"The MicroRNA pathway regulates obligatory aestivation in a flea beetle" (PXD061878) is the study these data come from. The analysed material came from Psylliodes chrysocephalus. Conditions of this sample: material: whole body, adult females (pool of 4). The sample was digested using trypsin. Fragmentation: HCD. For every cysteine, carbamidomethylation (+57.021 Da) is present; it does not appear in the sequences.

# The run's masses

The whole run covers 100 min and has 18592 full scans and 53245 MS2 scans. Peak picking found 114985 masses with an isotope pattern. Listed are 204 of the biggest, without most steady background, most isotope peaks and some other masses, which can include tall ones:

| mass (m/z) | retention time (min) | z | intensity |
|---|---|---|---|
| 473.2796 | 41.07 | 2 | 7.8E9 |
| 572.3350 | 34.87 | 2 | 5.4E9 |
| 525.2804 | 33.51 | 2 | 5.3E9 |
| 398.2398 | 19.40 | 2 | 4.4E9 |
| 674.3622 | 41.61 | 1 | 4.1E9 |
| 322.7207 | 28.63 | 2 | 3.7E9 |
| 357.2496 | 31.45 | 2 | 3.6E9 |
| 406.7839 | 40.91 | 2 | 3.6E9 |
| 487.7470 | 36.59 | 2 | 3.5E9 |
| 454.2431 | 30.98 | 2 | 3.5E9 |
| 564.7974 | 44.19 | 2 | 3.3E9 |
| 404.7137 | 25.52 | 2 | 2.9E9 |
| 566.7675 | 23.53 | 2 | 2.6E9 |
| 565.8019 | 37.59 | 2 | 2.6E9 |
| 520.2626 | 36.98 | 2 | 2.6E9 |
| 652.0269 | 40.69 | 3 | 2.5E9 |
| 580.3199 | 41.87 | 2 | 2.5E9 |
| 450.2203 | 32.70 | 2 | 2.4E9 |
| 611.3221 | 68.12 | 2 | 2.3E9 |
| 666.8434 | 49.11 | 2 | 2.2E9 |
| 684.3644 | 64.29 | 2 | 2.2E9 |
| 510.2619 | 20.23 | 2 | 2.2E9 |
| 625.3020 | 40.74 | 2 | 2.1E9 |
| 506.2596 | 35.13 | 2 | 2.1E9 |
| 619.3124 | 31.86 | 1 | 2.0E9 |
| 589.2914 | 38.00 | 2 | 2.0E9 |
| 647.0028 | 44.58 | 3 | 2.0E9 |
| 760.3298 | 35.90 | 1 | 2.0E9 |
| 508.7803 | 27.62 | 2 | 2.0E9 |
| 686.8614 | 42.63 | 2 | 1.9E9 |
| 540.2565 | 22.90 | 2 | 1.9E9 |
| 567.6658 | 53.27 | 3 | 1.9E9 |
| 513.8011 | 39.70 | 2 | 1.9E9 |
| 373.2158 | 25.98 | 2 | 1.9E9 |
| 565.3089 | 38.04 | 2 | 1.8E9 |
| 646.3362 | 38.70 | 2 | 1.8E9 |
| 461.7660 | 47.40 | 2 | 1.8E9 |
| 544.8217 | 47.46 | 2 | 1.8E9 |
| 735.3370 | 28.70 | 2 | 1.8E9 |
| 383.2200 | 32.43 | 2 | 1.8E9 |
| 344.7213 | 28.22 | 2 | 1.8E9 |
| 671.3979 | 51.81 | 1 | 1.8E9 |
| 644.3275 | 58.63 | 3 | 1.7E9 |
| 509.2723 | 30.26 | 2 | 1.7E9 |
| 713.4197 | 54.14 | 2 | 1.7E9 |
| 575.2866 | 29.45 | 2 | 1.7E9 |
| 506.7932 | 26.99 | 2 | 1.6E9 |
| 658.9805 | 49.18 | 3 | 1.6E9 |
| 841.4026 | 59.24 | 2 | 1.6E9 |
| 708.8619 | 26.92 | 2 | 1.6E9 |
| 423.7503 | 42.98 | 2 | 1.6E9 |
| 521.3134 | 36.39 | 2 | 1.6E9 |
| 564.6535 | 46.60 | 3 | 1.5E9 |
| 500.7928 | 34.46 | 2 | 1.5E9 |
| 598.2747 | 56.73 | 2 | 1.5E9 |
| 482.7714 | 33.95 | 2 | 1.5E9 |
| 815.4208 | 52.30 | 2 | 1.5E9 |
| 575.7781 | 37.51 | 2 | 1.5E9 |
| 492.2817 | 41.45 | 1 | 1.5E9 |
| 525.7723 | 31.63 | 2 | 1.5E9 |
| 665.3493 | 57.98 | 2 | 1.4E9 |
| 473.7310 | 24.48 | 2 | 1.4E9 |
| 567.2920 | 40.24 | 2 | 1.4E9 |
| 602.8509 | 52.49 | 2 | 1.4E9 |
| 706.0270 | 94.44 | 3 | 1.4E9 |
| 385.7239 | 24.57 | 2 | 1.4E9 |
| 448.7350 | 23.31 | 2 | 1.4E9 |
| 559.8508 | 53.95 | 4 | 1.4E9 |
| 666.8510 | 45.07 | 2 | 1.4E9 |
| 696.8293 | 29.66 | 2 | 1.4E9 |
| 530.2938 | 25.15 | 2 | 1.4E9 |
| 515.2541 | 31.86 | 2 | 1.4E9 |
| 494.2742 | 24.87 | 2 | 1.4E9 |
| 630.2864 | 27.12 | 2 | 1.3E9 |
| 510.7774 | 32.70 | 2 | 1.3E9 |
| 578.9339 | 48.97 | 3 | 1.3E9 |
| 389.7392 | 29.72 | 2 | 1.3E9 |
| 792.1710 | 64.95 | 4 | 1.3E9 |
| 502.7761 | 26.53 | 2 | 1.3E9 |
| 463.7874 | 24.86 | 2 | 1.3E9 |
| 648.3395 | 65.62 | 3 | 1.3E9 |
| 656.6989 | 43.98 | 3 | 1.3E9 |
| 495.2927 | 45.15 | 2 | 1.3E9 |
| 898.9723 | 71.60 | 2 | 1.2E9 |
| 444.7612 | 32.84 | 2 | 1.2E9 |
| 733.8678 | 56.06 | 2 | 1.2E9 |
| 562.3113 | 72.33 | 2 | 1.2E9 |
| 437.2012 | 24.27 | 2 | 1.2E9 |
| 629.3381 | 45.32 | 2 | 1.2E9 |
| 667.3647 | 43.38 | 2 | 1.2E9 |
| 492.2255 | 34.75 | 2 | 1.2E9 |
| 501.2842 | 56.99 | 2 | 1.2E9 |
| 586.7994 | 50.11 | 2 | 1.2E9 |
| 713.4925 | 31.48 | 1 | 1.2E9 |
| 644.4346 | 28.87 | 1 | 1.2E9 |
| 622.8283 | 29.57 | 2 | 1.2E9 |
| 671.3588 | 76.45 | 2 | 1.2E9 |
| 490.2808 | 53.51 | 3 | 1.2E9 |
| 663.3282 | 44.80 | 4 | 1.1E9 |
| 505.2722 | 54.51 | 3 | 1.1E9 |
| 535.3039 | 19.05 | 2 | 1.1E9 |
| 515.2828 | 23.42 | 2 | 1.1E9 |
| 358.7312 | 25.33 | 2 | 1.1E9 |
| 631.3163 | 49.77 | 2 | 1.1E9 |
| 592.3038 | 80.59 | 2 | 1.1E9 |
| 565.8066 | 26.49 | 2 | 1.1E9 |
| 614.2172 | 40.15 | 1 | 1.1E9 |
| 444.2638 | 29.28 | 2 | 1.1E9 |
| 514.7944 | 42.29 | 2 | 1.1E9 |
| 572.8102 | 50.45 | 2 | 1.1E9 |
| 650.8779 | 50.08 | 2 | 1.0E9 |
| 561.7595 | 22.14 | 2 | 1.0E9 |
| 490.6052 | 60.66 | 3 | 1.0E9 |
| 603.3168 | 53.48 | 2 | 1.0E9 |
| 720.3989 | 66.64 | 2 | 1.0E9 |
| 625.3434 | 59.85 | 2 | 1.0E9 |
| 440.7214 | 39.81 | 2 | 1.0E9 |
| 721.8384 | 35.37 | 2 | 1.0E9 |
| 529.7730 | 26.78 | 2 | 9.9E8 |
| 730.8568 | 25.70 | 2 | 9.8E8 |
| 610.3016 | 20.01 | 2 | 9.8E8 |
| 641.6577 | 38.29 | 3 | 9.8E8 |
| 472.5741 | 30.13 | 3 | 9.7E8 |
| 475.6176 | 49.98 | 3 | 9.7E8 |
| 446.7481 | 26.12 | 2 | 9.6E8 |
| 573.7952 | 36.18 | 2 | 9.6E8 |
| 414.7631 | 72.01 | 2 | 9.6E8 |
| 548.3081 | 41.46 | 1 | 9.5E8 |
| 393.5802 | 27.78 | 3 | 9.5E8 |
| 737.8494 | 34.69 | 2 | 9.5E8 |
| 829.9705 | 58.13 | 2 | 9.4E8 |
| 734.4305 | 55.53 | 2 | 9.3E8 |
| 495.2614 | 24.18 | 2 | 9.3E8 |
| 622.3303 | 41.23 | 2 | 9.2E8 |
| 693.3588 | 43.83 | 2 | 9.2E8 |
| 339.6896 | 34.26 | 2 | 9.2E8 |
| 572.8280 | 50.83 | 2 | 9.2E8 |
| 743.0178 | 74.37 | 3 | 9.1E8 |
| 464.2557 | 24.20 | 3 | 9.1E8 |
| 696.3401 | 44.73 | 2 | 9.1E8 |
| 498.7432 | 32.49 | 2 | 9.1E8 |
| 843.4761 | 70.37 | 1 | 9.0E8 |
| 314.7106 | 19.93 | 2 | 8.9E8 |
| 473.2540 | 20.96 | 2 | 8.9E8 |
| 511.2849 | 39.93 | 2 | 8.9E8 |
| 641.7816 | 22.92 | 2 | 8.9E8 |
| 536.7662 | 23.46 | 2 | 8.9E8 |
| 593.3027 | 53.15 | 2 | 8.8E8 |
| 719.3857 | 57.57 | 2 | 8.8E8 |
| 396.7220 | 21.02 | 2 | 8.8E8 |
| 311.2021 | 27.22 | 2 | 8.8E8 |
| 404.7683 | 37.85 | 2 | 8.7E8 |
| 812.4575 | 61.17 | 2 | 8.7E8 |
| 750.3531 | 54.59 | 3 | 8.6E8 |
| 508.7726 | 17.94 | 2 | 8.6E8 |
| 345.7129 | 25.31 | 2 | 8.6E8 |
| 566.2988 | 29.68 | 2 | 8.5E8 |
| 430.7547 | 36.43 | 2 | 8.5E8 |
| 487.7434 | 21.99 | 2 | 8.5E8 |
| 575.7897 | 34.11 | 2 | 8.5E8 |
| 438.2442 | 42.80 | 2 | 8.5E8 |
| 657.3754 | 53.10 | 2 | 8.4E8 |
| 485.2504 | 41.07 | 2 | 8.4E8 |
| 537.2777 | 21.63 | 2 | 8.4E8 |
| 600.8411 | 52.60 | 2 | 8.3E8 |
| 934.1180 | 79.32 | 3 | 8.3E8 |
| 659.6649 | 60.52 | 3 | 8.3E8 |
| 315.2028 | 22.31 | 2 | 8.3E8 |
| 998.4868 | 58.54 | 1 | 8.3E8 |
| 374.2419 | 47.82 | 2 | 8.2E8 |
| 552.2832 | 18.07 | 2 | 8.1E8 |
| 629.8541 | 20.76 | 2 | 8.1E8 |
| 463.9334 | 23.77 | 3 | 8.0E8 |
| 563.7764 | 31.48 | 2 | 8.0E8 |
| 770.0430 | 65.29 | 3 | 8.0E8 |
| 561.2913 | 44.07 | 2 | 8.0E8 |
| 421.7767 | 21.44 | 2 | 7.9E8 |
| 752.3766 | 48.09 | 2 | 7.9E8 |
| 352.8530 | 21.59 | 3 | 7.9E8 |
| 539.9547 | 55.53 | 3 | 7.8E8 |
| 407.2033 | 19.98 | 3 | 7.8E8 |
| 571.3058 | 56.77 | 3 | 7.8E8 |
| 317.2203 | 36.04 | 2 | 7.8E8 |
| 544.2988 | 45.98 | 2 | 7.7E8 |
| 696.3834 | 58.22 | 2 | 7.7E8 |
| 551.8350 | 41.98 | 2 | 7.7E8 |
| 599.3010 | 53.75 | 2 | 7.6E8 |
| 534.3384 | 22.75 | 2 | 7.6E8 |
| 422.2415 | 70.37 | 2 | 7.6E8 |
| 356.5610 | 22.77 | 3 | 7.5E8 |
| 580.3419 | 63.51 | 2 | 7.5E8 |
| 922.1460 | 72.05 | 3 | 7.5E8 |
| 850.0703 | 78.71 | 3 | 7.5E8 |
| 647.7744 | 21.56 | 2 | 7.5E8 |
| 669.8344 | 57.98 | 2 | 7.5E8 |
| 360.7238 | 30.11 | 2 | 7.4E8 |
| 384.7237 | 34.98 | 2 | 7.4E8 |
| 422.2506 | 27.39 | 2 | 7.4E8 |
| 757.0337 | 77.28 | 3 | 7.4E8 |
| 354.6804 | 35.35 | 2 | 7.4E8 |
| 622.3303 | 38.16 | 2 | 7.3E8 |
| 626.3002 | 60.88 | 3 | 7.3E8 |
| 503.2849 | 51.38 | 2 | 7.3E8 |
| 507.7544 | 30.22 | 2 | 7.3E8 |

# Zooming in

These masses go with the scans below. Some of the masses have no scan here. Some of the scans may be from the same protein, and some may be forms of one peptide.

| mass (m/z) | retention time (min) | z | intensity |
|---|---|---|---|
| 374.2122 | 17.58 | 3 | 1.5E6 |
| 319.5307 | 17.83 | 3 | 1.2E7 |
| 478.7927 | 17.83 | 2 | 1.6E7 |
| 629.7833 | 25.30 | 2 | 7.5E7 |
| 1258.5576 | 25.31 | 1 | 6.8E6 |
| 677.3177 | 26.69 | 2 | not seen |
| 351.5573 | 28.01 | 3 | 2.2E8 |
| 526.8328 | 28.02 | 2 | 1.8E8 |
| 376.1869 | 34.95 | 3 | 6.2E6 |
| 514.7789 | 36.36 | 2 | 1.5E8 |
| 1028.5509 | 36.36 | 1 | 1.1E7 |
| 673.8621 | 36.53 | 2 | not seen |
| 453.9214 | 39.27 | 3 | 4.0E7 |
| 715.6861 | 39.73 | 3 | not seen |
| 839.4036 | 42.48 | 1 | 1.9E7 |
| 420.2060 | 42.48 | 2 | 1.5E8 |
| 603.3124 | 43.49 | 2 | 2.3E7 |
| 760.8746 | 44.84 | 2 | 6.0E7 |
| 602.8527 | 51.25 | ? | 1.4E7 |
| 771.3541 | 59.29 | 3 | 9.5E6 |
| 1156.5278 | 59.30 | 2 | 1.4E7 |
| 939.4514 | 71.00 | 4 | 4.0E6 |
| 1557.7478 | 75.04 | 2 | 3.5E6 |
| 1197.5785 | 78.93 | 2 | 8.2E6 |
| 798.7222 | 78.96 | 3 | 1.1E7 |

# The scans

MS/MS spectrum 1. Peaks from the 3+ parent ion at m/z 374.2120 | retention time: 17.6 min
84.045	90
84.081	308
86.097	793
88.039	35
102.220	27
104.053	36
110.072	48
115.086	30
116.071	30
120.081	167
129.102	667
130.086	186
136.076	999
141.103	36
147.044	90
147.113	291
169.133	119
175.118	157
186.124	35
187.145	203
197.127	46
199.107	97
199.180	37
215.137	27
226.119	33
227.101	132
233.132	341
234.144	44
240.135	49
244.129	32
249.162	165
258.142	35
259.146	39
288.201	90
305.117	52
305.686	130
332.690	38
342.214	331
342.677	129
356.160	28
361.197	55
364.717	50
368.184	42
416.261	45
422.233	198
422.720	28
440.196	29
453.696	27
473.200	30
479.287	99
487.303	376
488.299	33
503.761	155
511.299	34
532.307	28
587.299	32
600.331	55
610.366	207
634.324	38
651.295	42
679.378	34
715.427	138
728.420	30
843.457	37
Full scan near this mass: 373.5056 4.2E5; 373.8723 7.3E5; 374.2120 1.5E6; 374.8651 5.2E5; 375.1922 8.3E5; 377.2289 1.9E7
Fragment ions:
mz,ion
84.045,immonium E-H2O
84.081,immonium K-NH3
86.097,immonium L/I
88.039,immonium D
129.102,y1-H2O
130.086,y1-NH3
136.076,immonium Y
147.113,y1
244.129,y4 2+
249.162,a2
258.142,y2-H2O
259.146,b2-H2O
364.717,y6 2+
422.233,y7 2+
503.761,y8 2+
600.331,y5
728.420,y6
843.457,y7
Top hit: LYDKINPEK via the M+1 peak, probability 90%
Source protein: Acyl carrier protein (PSYICH_LOCUS10494, A0A9P0D144)

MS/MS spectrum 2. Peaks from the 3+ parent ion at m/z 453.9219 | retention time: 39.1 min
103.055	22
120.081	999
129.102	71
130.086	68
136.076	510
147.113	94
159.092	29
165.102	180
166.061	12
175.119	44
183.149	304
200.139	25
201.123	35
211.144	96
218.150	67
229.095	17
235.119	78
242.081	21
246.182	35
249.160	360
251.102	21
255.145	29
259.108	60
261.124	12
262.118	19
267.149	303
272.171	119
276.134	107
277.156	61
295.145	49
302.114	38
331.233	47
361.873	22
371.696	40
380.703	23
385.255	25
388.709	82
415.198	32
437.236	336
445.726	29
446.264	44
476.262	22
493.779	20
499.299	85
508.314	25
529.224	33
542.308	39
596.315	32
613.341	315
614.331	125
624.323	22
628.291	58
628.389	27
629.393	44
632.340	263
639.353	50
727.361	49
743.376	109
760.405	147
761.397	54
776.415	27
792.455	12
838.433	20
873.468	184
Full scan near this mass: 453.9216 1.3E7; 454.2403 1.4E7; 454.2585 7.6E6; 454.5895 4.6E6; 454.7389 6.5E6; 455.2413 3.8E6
Fragment ions:
mz,ion
129.102,y1-H2O
130.086,y1-NH3
136.076,immonium Y
147.113,y1
246.182,y2
249.160,a2
277.156,b2
361.873,y9 3+
388.709,y6 2+
437.236,y7 2+
493.779,y8 2+
508.314,y4
529.224,internal PHMY
542.308,y9 2+
628.291,internal PHMYV
639.353,y5
727.361,internal PHMYVV
776.415,y6
873.468,y7
Top hit: IYPLPHMYVVK, probability 99%
Source protein: Succinate dehydrogenase [ubiquinone] iron-sulfur subunit, mitochondrial (PSYICH_LOCUS3738, A0A9P0CM05)

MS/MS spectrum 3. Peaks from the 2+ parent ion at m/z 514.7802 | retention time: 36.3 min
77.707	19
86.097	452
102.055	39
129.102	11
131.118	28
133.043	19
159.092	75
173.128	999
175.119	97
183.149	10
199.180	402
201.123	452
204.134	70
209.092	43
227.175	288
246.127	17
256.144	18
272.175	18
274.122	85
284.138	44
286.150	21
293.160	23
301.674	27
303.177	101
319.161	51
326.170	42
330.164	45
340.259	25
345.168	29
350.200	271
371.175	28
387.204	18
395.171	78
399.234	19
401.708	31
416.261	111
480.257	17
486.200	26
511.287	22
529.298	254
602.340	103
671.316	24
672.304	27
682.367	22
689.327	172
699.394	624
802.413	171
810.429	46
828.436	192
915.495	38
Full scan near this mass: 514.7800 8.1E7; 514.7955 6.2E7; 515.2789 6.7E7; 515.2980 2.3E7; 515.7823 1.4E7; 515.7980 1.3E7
Fragment ions:
mz,ion
86.097,immonium L/I
102.055,immonium E
159.092,immonium W
173.128,a2
175.119,y1
201.123,b2
256.144,internal PW-CO
284.138,internal PW
286.150,y2-NH3
293.160,y4-NH3 2+
301.674,y4 2+
303.177,y2
330.164,b3
350.200,y5 2+
399.234,y3-NH3
416.261,y3
602.340,y4
682.367,y5-NH3
699.394,y5
810.429,y6-H2O
828.436,y6
Top hit: SIEPWLQR, probability 99%
Source protein: Succinate dehydrogenase [ubiquinone] iron-sulfur subunit, mitochondrial (PSYICH_LOCUS3738, A0A9P0CM05)
Another precursor seems to contribute: ILICPIDGK (2+, m/z 514.79): y2 204.134, b2 227.175, y3 319.161, b3 340.259, y5 529.298, y6 689.327, y7 802.413, y8 915.495

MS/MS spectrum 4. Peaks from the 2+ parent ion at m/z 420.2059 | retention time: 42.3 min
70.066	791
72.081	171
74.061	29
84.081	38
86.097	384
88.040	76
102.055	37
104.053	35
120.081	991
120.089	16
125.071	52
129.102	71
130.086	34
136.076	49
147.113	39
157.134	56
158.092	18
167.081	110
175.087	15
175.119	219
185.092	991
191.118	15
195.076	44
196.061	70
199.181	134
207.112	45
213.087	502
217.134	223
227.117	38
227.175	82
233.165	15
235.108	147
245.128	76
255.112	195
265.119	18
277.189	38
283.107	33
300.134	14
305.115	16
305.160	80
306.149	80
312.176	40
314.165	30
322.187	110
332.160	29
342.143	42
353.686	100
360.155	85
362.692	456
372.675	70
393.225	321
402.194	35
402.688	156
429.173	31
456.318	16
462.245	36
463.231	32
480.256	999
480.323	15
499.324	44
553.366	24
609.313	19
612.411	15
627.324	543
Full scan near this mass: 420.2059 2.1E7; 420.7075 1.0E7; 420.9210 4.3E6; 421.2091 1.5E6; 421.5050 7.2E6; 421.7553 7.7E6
Fragment ions:
mz,ion
70.066,immonium P
88.040,a1
120.081,immonium F
158.092,y1-NH3
175.119,y1
185.092,a2
195.076,b2-H2O
207.112,internal FS-CO
213.087,b2
217.134,internal PF-CO
235.108,internal FS
245.128,internal PF
305.160,y2-NH3
314.165,y5 2+
322.187,y2
332.160,a3
342.143,b3-H2O
353.686,y6-H2O 2+
360.155,b3
362.692,y6 2+
393.225,y3
429.173,b4-H2O
462.245,y4-H2O
463.231,y4-NH3
480.256,y4
609.313,y5-H2O
627.324,y5
Top hit: DPFSAFR, probability 99%
Source protein: Succinate dehydrogenase [ubiquinone] iron-sulfur subunit, mitochondrial (PSYICH_LOCUS3738, A0A9P0CM05)

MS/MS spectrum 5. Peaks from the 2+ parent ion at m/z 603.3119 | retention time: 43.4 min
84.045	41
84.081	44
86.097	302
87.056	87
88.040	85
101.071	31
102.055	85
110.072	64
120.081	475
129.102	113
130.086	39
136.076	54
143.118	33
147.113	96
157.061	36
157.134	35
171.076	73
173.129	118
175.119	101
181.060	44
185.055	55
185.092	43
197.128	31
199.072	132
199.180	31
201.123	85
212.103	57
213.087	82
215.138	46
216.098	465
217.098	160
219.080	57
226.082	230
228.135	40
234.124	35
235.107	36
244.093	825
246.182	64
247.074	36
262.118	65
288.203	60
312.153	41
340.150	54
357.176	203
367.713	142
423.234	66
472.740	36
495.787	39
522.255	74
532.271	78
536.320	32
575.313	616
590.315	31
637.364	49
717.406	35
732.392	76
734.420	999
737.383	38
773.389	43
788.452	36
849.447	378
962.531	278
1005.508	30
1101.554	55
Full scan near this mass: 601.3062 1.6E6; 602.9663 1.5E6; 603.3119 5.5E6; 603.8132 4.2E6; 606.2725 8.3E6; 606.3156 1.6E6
Fragment ions:
mz,ion
84.045,immonium E-H2O
86.097,immonium L/I
87.056,a1
88.040,immonium D
102.055,immonium E
120.081,immonium F
175.119,y1
185.092,internal DP-CO
197.128,internal TL-H2O
213.087,internal DP
215.138,internal TL
216.098,a2
226.082,b2-H2O
244.093,b2
340.150,b3-NH3
357.176,b3
367.713,y6 2+
423.234,y3
536.320,y4
637.364,y5
734.420,y6
849.447,y7
962.531,y8
Top hit: NEIDPTLTFR, probability 99%
Source protein: Succinate dehydrogenase [ubiquinone] iron-sulfur subunit, mitochondrial (PSYICH_LOCUS3738, A0A9P0CM05)

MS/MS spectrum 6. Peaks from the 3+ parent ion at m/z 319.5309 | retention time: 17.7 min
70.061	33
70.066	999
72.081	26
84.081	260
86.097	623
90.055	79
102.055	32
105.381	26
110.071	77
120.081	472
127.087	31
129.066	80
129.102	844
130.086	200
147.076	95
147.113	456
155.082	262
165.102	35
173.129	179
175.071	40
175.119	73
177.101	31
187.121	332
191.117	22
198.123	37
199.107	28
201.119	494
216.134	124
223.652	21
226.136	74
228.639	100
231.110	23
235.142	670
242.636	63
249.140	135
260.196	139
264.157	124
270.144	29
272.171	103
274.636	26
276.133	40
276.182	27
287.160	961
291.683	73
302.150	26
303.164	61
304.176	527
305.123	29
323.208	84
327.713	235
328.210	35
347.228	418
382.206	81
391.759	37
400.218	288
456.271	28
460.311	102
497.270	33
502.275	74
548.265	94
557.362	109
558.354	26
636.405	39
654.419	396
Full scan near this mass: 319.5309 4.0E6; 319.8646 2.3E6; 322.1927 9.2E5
Fragment ions:
mz,ion
70.066,immonium P
84.081,immonium K-NH3
86.097,immonium L/I
129.102,y1-H2O
130.086,y1-NH3
147.076,a2
147.113,y1
175.071,b2
249.140,b5 2+
260.196,y2
303.164,b3
323.208,internal KPP
327.713,y6 2+
347.228,y3
382.206,b4-H2O
391.759,y7 2+
400.218,b4
460.311,y4
497.270,b5
557.362,y5
636.405,y6-H2O
654.419,y6
Top hit: SSKPPLSLK, probability 99%
Source protein: Acyl carrier protein (PSYICH_LOCUS10494, A0A9P0D144)

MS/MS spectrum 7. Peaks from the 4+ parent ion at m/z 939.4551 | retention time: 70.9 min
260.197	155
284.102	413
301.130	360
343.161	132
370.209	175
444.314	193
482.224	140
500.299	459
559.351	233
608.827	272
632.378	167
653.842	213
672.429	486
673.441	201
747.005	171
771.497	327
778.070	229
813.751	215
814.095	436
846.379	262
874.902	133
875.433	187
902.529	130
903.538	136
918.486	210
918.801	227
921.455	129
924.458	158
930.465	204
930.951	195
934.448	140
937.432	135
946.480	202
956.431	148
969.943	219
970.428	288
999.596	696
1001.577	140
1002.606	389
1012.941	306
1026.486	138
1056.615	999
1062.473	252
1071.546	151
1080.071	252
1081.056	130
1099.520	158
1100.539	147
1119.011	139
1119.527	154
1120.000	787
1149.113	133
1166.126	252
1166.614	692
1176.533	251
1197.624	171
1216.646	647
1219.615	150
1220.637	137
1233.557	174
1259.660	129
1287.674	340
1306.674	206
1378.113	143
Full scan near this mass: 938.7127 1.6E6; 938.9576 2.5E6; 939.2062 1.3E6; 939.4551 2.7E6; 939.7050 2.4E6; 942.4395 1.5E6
Fragment ions:
mz,ion
260.197,y2
284.102,b2-NH3
301.130,b2
343.161,internal DLN
444.314,y4
500.299,y9 2+
559.351,y5
608.827,y11 2+
672.429,y6
747.005,b18 3+
771.497,y7
846.379,b21 3+
902.529,y8
903.538,y8 M+1
934.448,precursor-H2O 4+
999.596,y9
1012.941,b16 2+
1056.615,y10
1062.473,b17 2+
1099.520,b9
1120.000,b18 2+
1176.533,b19 2+
1216.646,y11
1233.557,b20 2+
1287.674,y12
Top hit: WNPDKSDQKPYMQEYNVDLNACGPMVLDALIK via the M+2 peak, probability 98%
Source protein: Succinate dehydrogenase [ubiquinone] iron-sulfur subunit, mitochondrial (PSYICH_LOCUS3738, A0A9P0CM05)

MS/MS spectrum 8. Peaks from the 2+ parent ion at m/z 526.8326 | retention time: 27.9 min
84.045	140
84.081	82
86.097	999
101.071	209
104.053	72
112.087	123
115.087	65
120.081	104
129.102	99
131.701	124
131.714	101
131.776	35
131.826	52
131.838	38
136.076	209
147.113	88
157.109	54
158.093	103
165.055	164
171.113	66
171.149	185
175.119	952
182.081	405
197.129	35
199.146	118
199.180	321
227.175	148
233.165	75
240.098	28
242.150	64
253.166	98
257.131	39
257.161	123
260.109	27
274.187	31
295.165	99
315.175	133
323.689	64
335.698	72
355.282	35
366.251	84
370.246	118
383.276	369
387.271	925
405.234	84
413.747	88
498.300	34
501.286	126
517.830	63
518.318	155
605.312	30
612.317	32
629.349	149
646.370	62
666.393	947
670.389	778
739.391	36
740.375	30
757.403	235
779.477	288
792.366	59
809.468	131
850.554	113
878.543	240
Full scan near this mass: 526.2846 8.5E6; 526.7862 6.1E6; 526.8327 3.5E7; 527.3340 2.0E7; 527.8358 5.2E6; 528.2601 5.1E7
Fragment ions:
mz,ion
86.097,immonium L/I
112.087,immonium R-NH3
157.109,y1-H2O
158.093,y1-NH3
175.119,y1
199.180,a2
227.175,b2
257.161,y2-NH3
274.187,y2
335.698,y6 2+
355.282,a3
366.251,b3-NH3
370.246,y3-NH3
383.276,b3
387.271,y3
405.234,y7-NH3 2+
413.747,y7 2+
517.830,precursor-H2O 2+
518.318,precursor-NH3 2+
666.393,b6
670.389,y6
779.477,b7
809.468,y7-NH3
850.554,a8
878.543,b8
Top hit: LLRPADIVR, probability 90%
Source protein: Acyl carrier protein (PSYICH_LOCUS10494, A0A9P0D144)

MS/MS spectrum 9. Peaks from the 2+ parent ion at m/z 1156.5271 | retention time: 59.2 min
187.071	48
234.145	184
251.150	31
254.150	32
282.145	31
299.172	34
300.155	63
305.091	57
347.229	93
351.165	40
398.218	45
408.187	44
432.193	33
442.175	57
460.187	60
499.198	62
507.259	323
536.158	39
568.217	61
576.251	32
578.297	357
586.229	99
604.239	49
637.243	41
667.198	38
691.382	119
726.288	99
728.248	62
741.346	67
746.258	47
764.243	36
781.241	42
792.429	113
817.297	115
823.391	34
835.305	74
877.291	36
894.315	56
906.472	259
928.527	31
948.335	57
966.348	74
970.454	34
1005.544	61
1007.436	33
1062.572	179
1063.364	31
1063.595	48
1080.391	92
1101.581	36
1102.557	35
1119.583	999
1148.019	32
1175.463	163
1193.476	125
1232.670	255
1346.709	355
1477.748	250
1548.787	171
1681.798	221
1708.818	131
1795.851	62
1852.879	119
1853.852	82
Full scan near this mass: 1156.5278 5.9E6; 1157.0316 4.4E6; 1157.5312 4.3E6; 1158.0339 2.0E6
Fragment ions:
mz,ion
187.071,b2
234.145,y2
282.145,b3-H2O
300.155,b3
305.091,internal CGS
347.229,y3
432.193,a4
442.175,b4-H2O
460.187,b4
499.198,b5-H2O
507.259,y4
578.297,y5
586.229,b6-H2O
604.239,b6
691.382,y6
746.258,b7-H2O
792.429,y7
817.297,b8-H2O
835.305,b8
906.472,y8
948.335,b9-H2O
966.348,b9
1005.544,y9
1062.572,y10
1063.364,b10-NH3
1080.391,b10
1101.581,y11-H2O
1102.557,y11-NH3
1119.583,y11
1148.019,precursor-NH3 2+
1175.463,b11-H2O
1193.476,b11
1232.670,y12
1346.709,y13
1477.748,y14
1548.787,y15
1708.818,y16
1795.851,y17
1852.879,y18
Top hit: EGICGSCAMNIGGVNTLACISK, probability 99%
Source protein: Succinate dehydrogenase [ubiquinone] iron-sulfur subunit, mitochondrial (PSYICH_LOCUS3738, A0A9P0CM05)

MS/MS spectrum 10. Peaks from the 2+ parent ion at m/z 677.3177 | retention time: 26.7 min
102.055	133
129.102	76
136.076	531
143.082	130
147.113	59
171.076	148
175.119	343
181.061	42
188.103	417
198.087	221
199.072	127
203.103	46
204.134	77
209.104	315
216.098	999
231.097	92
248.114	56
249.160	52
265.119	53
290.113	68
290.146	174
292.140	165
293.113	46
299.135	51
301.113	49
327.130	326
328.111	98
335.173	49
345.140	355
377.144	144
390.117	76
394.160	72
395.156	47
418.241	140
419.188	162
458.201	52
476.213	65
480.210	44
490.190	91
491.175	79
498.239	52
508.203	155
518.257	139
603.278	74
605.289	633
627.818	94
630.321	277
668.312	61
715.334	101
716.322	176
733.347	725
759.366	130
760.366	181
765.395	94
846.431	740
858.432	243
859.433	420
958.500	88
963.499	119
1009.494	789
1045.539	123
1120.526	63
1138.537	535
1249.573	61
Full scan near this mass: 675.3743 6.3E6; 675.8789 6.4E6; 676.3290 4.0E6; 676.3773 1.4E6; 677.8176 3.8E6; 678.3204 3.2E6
Fragment ions:
mz,ion
102.055,immonium E
136.076,immonium Y
175.119,y1
188.103,a2
198.087,b2-H2O
199.072,b2-NH3
203.103,internal TE-CO
216.098,b2
231.097,internal TE
265.119,internal EY-CO
290.146,y2
293.113,internal EY
327.130,b3-H2O
328.111,b3-NH3
345.140,b3
394.160,internal TEY
419.188,y3
480.210,a4
490.190,b4-H2O
491.175,b4-NH3
508.203,b4
518.257,y4
603.278,b5-H2O
605.289,y5
668.312,precursor-H2O 2+
715.334,y6-H2O
716.322,y6-NH3
733.347,y6
846.431,y7
1009.494,y8
1120.526,y9-H2O
1138.537,y9
Top hit: NTEYLQSVEDR, probability 99%
Source protein: Succinate dehydrogenase [ubiquinone] iron-sulfur subunit, mitochondrial (PSYICH_LOCUS3738, A0A9P0CM05)

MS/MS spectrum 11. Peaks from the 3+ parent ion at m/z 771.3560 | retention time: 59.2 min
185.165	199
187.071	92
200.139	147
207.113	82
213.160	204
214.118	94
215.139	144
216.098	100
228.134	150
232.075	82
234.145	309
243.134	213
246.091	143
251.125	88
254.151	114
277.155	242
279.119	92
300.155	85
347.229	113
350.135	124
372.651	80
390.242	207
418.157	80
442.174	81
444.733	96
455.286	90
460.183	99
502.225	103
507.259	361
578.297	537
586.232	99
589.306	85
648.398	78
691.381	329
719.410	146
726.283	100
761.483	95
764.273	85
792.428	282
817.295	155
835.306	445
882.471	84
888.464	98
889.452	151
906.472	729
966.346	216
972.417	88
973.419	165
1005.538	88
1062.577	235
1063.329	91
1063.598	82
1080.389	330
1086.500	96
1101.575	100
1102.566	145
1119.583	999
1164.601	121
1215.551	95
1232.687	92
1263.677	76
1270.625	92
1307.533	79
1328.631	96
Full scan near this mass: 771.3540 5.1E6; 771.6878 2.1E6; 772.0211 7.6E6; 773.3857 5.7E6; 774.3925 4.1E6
Same neutral mass as scan 9, at another charge and at about the same time. Recurring here: that scan's y3, y4, y5, y6, y7, y8, y9 and y11.
Fragment ions:
mz,ion
187.071,b2
200.139,internal NI-CO
214.118,internal VN
215.139,internal TL
216.098,internal NT
228.134,internal NI
232.075,internal CA
234.145,y2
246.091,internal MN
300.155,b3
347.229,y3
442.174,b4-H2O
444.733,y8-H2O 2+
460.183,b4
507.259,y4
578.297,y5
586.232,b6-H2O
691.381,y6
764.273,b7
792.428,y7
817.295,b8-H2O
835.306,b8
888.464,y8-H2O
889.452,y8-NH3
906.472,y8
966.346,b9
1005.538,y9
1080.389,b10
1101.575,y11-H2O
1102.566,y11-NH3
1119.583,y11
Top hit: EGICGSCAMNIGGVNTLACISK, probability 99%
Source protein: Succinate dehydrogenase [ubiquinone] iron-sulfur subunit, mitochondrial (PSYICH_LOCUS3738, A0A9P0CM05)

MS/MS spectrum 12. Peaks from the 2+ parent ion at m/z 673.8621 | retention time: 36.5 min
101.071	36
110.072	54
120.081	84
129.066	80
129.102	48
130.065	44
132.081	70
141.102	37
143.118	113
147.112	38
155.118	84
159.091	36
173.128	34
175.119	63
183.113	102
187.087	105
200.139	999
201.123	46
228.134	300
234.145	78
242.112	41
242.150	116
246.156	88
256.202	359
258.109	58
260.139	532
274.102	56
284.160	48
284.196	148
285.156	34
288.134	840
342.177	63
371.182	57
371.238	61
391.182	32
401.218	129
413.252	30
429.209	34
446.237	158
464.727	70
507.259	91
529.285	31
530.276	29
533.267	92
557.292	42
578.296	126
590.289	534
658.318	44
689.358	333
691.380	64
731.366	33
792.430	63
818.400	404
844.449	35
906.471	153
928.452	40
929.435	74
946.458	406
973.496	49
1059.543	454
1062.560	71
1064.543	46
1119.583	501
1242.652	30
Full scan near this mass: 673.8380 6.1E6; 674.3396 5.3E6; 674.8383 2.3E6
Against scan 9, this peptide measures about 965.33 Da lighter. Recurring here: scan 9's y2, y4, y5, y6, y7, y8, y10 and y11.
Fragment ions:
mz,ion
129.102,y1-H2O
147.112,y1
200.139,a2
228.134,b2
234.145,y2
285.156,b3
342.177,b4
507.259,y4
578.296,y5
691.380,y6
792.430,y7
906.471,y8
1062.560,y10
1119.583,y11
Top hit: NIGGVNTLACISK, probability 99%
Source protein: Succinate dehydrogenase [ubiquinone] iron-sulfur subunit, mitochondrial (PSYICH_LOCUS3738, A0A9P0CM05)

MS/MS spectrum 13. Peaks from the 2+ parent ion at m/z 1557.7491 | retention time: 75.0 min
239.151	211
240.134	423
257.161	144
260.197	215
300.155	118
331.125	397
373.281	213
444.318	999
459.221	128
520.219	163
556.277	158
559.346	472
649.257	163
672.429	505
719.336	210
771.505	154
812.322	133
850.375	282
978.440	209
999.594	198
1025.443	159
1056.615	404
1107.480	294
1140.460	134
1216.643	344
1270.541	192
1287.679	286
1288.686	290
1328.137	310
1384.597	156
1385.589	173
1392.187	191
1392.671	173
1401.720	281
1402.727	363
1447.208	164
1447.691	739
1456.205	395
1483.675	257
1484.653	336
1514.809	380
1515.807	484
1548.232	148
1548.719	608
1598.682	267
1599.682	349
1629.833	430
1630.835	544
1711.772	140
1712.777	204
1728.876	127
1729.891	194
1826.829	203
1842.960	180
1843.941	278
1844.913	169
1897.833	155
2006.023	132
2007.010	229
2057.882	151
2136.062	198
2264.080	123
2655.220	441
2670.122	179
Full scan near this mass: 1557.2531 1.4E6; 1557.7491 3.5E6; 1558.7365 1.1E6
Fragment ions:
mz,ion
257.161,internal QK
260.197,y2
300.155,internal LN[Deamidated]A
331.125,b3
373.281,y3
444.318,y4
459.221,b4
556.277,b5
559.346,y5
672.429,y6
719.336,b6
771.505,y7
850.375,b7
978.440,b8
999.594,y9
1056.615,y10
1107.480,b9
1216.643,y11
1270.541,b10
1287.679,y12
1288.686,y12 M+1
1328.137,y23 2+
1384.597,b11
1385.589,b11 M+1
1392.187,y24 2+
1402.727,y13
1447.208,y25-H2O 2+
1447.691,y25-NH3 2+
1456.205,y25 2+
1483.675,b12
1515.807,y14
1548.232,precursor-H2O 2+
1548.719,precursor-NH3 2+
1598.682,b13
1599.682,b13 M+1
1630.835,y15
1711.772,b14
1712.777,b14 M+1
1729.891,y16
1843.941,y17
1897.833,b16
2007.010,y18
2057.882,b17
2136.062,y19
2264.080,y20
2655.220,y23
2670.122,b23
Top hit: SDQKPYMQEYNVDLN[Deamidated]ACGPMVLDALIK via the M+1 peak, probability 85%
Source protein: Succinate dehydrogenase [ubiquinone] iron-sulfur subunit, mitochondrial (PSYICH_LOCUS3738, A0A9P0CM05)

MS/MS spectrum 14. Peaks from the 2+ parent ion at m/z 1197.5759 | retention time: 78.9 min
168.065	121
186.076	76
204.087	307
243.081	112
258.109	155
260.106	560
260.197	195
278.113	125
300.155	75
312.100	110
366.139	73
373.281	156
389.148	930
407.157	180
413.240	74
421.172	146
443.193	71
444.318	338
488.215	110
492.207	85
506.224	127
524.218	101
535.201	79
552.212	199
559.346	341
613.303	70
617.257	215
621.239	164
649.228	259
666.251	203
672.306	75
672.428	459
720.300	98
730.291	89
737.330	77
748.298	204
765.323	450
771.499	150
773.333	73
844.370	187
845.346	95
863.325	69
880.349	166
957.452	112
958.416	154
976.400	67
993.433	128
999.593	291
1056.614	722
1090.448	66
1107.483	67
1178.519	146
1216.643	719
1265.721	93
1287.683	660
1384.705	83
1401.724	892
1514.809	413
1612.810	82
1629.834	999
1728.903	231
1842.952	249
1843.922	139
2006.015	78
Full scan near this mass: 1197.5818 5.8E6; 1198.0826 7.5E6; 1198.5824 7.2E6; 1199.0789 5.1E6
Fragment ions:
mz,ion
243.081,b2-NH3
258.109,internal QE
260.106,b2
260.197,y2
278.113,internal YN
300.155,internal LDA
373.281,y3
389.148,b3
407.157,internal EYN
413.240,internal LDAL
421.172,internal QEY
444.318,y4
492.207,internal YNVD
506.224,internal EYNV
524.218,a4
552.212,b4
559.346,y5
649.228,b5-NH3
666.251,b5
672.428,y6
737.330,a6
748.298,b6-NH3
765.323,b6
771.499,y7
863.325,b7-NH3
880.349,b7
976.400,b8-NH3
993.433,b8
999.593,y9
1056.614,y10
1090.448,b9-NH3
1107.483,b9
1178.519,b10
1216.643,y11
1287.683,y12
1384.705,y13-NH3
1401.724,y13
1514.809,y14
1612.810,y15-NH3
1629.834,y15
1728.903,y16
1842.952,y17
2006.015,y18
Top hit: MQEYNVDLNACGPMVLDALIK, probability 99%
Source protein: Succinate dehydrogenase [ubiquinone] iron-sulfur subunit, mitochondrial (PSYICH_LOCUS3738, A0A9P0CM05)

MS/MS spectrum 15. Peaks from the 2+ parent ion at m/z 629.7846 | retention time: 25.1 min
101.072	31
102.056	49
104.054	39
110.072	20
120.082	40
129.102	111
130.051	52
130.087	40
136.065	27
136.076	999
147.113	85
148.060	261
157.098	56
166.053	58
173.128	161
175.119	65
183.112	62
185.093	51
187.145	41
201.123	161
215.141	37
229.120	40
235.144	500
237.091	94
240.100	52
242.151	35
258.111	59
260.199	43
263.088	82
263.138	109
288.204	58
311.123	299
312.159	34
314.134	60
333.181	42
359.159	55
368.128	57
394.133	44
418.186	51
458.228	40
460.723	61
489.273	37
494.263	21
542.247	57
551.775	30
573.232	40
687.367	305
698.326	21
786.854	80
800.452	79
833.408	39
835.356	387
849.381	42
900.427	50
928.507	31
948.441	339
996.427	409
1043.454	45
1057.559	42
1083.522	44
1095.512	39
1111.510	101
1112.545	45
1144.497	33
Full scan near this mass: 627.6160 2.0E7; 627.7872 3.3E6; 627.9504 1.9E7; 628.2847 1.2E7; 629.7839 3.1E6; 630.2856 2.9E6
Fragment ions:
mz,ion
102.056,immonium E
129.102,internal VG-CO
130.051,y1-H2O
136.076,immonium Y
148.060,y1
157.098,internal VG
201.123,internal DI-CO
229.120,internal DI
235.144,a2
263.138,b2
311.123,y2
418.186,b7 2+
835.356,b7
948.441,b8
996.427,y8
1111.510,b9
Top hit: YVGDREDIYE, probability 98%
Source protein: Acyl carrier protein (PSYICH_LOCUS10494, A0A9P0D144)

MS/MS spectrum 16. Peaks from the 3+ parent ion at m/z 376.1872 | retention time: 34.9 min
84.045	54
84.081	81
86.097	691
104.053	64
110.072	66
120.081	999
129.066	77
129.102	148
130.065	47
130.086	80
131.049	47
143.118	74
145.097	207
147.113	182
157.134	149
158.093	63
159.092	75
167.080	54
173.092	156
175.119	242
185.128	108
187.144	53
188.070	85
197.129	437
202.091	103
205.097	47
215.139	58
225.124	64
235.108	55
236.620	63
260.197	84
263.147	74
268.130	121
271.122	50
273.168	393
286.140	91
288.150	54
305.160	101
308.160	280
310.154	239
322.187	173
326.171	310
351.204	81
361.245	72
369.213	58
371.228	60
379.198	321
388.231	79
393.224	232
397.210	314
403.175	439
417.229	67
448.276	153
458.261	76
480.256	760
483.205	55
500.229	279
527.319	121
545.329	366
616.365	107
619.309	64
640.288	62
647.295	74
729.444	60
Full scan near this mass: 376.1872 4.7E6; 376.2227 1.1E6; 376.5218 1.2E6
Relative to scan 4, this peptide measures about 287.14 Da heavier. Recurring here: scan 4's y1, y2, y3 and y4. Moved by the same mass: that scan's b2 to 500.229 (b4 here), b3 to 647.295 (b5 here).
Fragment ions:
mz,ion
104.053,immonium M
120.081,immonium F
158.093,y1-NH3
175.119,y1
202.091,b3 2+
271.122,b2-NH3
288.150,b2
305.160,y2-NH3
322.187,y2
393.224,y3
403.175,b3
480.256,y4
483.205,b4-NH3
500.229,b4
647.295,b5
Top hit: MRDPFSAFR, probability 99%
Source protein: Succinate dehydrogenase [ubiquinone] iron-sulfur subunit, mitochondrial (PSYICH_LOCUS3738, A0A9P0CM05)

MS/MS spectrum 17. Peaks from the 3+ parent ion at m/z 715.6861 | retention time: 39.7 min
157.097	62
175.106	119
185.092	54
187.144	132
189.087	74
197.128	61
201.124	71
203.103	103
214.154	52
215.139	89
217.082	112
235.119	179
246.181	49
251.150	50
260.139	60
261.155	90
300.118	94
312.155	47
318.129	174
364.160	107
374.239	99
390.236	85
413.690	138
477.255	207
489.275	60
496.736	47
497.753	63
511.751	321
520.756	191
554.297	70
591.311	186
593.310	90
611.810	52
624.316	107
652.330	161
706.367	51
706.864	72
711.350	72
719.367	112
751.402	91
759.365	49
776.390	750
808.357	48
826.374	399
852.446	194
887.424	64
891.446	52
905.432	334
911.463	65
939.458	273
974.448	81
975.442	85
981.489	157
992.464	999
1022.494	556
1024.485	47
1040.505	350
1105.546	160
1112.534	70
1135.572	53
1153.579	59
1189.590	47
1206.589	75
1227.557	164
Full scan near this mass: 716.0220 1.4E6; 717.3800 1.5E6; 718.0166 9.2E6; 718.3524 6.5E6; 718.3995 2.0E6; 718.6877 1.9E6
Fragment ions: nothing assigned
Top hit: unassigned

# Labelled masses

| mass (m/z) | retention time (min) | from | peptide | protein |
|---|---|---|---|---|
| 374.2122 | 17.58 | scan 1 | LYDKINPEK via the M+1 peak | Acyl carrier protein (A0A9P0D144) |
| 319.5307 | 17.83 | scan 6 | SSKPPLSLK | Acyl carrier protein (A0A9P0D144) |
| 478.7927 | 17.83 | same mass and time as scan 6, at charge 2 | SSKPPLSLK | Acyl carrier protein (A0A9P0D144) |
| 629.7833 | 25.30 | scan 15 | YVGDREDIYE | Acyl carrier protein (A0A9P0D144) |
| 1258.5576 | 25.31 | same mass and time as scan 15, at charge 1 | YVGDREDIYE | Acyl carrier protein (A0A9P0D144) |
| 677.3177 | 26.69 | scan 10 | NTEYLQSVEDR | Succinate dehydrogenase [ubiquinone] iron-sulfur subunit, mitochondrial (A0A9P0CM05) |
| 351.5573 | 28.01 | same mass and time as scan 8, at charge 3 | LLRPADIVR | Acyl carrier protein (A0A9P0D144) |
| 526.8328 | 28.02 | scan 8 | LLRPADIVR | Acyl carrier protein (A0A9P0D144) |
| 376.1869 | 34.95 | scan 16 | MRDPFSAFR | Succinate dehydrogenase [ubiquinone] iron-sulfur subunit, mitochondrial (A0A9P0CM05) |
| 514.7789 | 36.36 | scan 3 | SIEPWLQR | Succinate dehydrogenase [ubiquinone] iron-sulfur subunit, mitochondrial (A0A9P0CM05) |
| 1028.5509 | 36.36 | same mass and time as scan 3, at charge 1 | SIEPWLQR | Succinate dehydrogenase [ubiquinone] iron-sulfur subunit, mitochondrial (A0A9P0CM05) |
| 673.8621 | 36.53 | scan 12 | NIGGVNTLACISK | Succinate dehydrogenase [ubiquinone] iron-sulfur subunit, mitochondrial (A0A9P0CM05) |
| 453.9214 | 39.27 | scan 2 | IYPLPHMYVVK | Succinate dehydrogenase [ubiquinone] iron-sulfur subunit, mitochondrial (A0A9P0CM05) |
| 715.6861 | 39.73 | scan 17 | unassigned | - |
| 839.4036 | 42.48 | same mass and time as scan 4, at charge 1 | DPFSAFR | Succinate dehydrogenase [ubiquinone] iron-sulfur subunit, mitochondrial (A0A9P0CM05) |
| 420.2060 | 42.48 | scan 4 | DPFSAFR | Succinate dehydrogenase [ubiquinone] iron-sulfur subunit, mitochondrial (A0A9P0CM05) |
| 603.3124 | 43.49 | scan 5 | NEIDPTLTFR | Succinate dehydrogenase [ubiquinone] iron-sulfur subunit, mitochondrial (A0A9P0CM05) |
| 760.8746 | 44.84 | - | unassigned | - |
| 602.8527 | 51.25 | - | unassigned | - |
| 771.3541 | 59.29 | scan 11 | EGICGSCAMNIGGVNTLACISK | Succinate dehydrogenase [ubiquinone] iron-sulfur subunit, mitochondrial (A0A9P0CM05) |
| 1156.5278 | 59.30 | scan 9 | EGICGSCAMNIGGVNTLACISK | Succinate dehydrogenase [ubiquinone] iron-sulfur subunit, mitochondrial (A0A9P0CM05) |
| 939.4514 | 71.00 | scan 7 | WNPDKSDQKPYMQEYNVDLNACGPMVLDALIK via the M+2 peak | Succinate dehydrogenase [ubiquinone] iron-sulfur subunit, mitochondrial (A0A9P0CM05) |
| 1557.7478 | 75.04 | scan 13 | SDQKPYMQEYNVDLN[Deamidated]ACGPMVLDALIK via the M+1 peak | Succinate dehydrogenase [ubiquinone] iron-sulfur subunit, mitochondrial (A0A9P0CM05) |
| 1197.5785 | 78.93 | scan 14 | MQEYNVDLNACGPMVLDALIK | Succinate dehydrogenase [ubiquinone] iron-sulfur subunit, mitochondrial (A0A9P0CM05) |
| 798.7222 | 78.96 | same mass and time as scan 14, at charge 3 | MQEYNVDLNACGPMVLDALIK | Succinate dehydrogenase [ubiquinone] iron-sulfur subunit, mitochondrial (A0A9P0CM05) |

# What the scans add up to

- Scans 1, 6, 8 and 15: 4 peptides of Acyl carrier protein (PSYICH_LOCUS10494, A0A9P0D144). These scans cover residues 65-73, 85-93 and 134-152 of its 152 residues.
- Scans 2, 3, 4, 5, 7, 9, 10, 11, 12, 13, 14 and 16: 11 peptides of Succinate dehydrogenase [ubiquinone] iron-sulfur subunit, mitochondrial (PSYICH_LOCUS3738, A0A9P0CM05). These scans cover residues 49-80, 83-92, 97-118, 128-138, 153-160, 168-178 and 235-243 of its 286 residues.